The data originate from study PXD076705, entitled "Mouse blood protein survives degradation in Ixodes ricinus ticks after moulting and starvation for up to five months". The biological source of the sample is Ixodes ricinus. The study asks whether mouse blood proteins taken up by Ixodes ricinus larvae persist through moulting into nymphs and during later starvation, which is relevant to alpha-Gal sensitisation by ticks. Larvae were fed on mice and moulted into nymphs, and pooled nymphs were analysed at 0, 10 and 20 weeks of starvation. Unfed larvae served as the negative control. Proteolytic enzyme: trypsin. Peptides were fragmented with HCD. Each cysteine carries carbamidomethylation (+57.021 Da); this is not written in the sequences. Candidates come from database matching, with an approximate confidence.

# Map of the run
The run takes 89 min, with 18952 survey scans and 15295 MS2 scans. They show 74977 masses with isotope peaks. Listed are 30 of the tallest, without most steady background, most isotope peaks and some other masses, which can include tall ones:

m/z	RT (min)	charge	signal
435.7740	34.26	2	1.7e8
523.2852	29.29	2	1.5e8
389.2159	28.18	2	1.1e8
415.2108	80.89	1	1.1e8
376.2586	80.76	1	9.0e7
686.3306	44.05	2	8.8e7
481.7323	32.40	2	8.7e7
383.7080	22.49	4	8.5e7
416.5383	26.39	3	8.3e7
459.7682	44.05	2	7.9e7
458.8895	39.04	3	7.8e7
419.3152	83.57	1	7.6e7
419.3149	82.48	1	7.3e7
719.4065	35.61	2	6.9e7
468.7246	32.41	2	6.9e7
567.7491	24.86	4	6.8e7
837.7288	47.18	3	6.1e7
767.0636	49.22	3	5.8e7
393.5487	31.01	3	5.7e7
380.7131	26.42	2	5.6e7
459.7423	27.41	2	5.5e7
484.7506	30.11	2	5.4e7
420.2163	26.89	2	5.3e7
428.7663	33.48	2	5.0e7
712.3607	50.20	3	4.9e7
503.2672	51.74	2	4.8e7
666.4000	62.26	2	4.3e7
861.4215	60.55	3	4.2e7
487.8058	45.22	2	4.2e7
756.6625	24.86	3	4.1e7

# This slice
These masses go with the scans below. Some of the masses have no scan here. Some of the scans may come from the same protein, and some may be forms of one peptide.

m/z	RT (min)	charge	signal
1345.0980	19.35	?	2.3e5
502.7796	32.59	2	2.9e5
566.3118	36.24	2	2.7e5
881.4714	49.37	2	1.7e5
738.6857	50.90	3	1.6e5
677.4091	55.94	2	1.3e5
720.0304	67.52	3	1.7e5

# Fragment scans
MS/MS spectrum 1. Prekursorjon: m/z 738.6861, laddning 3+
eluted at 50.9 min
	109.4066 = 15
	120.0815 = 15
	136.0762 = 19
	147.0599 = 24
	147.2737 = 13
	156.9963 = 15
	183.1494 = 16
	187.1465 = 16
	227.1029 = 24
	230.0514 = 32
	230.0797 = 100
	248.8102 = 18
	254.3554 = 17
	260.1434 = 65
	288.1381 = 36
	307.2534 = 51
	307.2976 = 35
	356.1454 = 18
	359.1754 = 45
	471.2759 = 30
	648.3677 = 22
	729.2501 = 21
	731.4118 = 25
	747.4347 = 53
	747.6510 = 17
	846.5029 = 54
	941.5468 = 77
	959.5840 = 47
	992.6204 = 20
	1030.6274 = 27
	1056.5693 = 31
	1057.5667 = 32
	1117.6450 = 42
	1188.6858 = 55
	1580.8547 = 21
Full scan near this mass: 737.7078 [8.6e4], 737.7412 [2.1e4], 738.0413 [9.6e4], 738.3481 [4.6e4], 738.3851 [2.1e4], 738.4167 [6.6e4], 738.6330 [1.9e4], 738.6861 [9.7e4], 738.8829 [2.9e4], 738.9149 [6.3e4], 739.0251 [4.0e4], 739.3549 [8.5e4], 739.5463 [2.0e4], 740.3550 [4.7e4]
Possible sequences: unidentified

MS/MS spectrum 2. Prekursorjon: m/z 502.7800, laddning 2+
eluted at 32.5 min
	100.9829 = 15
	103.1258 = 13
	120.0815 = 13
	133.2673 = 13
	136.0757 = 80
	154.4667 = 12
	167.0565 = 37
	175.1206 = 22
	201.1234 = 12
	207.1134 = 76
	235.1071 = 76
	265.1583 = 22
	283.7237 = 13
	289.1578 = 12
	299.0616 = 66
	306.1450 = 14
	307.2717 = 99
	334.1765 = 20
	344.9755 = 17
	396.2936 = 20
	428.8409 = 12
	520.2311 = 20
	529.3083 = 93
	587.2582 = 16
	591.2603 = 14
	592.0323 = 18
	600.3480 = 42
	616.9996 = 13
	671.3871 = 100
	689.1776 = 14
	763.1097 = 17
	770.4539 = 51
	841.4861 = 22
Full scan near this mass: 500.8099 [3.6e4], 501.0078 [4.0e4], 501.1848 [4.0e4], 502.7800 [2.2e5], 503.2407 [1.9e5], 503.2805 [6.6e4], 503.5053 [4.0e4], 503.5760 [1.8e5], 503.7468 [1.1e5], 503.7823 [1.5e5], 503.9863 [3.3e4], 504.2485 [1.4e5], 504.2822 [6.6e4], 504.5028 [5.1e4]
Possible sequences: {"YAVAAPAVSR": "very high, 99%"}
From: Putative cuticle protein (A0A147BLP2)
Fragment matches: 136.0757 -> imm. Y, 175.1206 -> y1, 207.1134 -> a2, 235.1071 -> b2, 265.1583 -> y5^2+, 334.1765 -> b3, 529.3083 -> y5, 600.3480 -> y6, 671.3871 -> y7, 770.4539 -> y8, 841.4861 -> y9

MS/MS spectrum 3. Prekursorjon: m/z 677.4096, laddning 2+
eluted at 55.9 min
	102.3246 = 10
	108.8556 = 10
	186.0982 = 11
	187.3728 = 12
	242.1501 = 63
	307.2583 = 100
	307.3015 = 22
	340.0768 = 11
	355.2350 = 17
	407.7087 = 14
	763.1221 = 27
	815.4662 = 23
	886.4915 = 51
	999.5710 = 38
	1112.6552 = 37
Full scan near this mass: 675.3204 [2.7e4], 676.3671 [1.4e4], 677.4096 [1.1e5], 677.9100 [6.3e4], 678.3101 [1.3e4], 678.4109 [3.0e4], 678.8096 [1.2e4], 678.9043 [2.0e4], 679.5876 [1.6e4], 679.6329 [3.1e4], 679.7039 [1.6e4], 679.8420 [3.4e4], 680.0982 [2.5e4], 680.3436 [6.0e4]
Possible sequences: {"LQLIALEEGVLR": "high, 90%"}
From: Glucosidase II subunit alpha (V5GZF9)
Fragment matches: 242.1501 -> b2, 355.2350 -> b3, 815.4662 -> y7, 886.4915 -> y8, 999.5710 -> y9, 1112.6552 -> y10

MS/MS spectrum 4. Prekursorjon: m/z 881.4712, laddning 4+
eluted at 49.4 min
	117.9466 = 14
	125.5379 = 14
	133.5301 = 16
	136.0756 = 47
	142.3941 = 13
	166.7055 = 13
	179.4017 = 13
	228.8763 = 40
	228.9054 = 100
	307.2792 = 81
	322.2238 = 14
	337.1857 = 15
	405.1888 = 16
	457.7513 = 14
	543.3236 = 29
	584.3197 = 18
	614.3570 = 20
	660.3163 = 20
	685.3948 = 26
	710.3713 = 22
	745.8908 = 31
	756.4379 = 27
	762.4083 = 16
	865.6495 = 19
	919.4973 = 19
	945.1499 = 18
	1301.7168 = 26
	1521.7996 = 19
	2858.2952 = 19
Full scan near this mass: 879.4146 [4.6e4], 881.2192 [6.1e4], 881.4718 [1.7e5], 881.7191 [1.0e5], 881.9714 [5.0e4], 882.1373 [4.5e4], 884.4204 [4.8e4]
Possible sequences: {"VSTIHHAPAVATYAAPAVSYAAAPIATYAAAPAVTR at M+1": "high, 90%"}
From: Putative cuticle protein (A0A147BLP2)
Fragment matches: 136.0756 -> imm. Y, 457.7513 -> b9^2+, 543.3236 -> y5, 584.3197 -> b12-H2O^2+, 614.3570 -> y6, 685.3948 -> y7, 710.3713 -> b14^2+, 745.8908 -> b15^2+, 756.4379 -> y8, 919.4973 -> y9, 1301.7168 -> y13

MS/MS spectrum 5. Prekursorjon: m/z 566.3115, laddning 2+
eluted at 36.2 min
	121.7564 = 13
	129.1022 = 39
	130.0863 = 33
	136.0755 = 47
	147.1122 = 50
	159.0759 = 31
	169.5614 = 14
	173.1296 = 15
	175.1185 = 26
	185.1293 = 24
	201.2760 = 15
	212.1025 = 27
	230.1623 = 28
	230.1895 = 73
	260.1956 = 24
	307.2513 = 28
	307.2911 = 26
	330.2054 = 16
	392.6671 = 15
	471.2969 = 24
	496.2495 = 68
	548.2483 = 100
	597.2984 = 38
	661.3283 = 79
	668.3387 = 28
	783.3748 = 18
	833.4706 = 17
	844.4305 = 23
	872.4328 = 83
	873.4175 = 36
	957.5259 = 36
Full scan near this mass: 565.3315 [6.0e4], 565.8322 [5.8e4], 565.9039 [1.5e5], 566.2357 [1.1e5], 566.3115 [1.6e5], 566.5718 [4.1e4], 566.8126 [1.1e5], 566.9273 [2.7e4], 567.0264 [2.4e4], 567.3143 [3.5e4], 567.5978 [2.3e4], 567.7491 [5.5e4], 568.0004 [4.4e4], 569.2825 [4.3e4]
Possible sequences: {"RFEDLPNLK": "moderate, 80%"}
From: glutathione transferase (A0A0K8RME2), if the peptide is right
Fragment matches: 129.1022 -> y1-H2O, 130.0863 -> y1-NH3, 147.1122 -> y1, 260.1956 -> y2, 471.2969 -> y4, 548.2483 -> b4, 661.3283 -> b5, 844.4305 -> a7, 872.4328 -> b7

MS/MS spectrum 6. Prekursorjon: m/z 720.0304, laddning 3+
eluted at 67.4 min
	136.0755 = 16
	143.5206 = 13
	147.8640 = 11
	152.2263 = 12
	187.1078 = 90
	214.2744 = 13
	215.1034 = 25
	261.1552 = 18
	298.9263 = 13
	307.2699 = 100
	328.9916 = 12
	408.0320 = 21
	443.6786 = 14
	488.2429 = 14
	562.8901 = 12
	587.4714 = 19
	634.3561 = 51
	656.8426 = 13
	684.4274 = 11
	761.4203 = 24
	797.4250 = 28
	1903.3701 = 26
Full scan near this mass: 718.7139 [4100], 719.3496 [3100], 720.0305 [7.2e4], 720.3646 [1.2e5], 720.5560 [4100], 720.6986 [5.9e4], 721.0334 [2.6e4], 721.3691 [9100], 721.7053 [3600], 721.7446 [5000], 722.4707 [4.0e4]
Possible sequences: unknown

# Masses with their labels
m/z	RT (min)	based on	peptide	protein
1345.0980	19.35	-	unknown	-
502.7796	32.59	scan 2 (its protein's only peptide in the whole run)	YAVAAPAVSR	Putative cuticle protein (A0A147BLP2) (rests on one peptide)
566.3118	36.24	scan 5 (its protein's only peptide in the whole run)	RFEDLPNLK (uncertain)	glutathione transferase (A0A0K8RME2), if the peptide is right (rests on one peptide)
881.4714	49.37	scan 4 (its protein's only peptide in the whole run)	VSTIHHAPAVATYAAPAVSYAAAPIATYAAAPAVTR at M+1	Putative cuticle protein (A0A147BLP2) (rests on one peptide)
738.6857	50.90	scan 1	unknown	-
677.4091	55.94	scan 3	LQLIALEEGVLR	Glucosidase II subunit alpha (V5GZF9)
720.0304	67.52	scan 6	unknown	-

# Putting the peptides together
- Scans 2 and 4: 2 peptides of Putative cuticle protein (A0A147BLP2). These scans cover residues 64-73 and 104-139 of its 193 residues.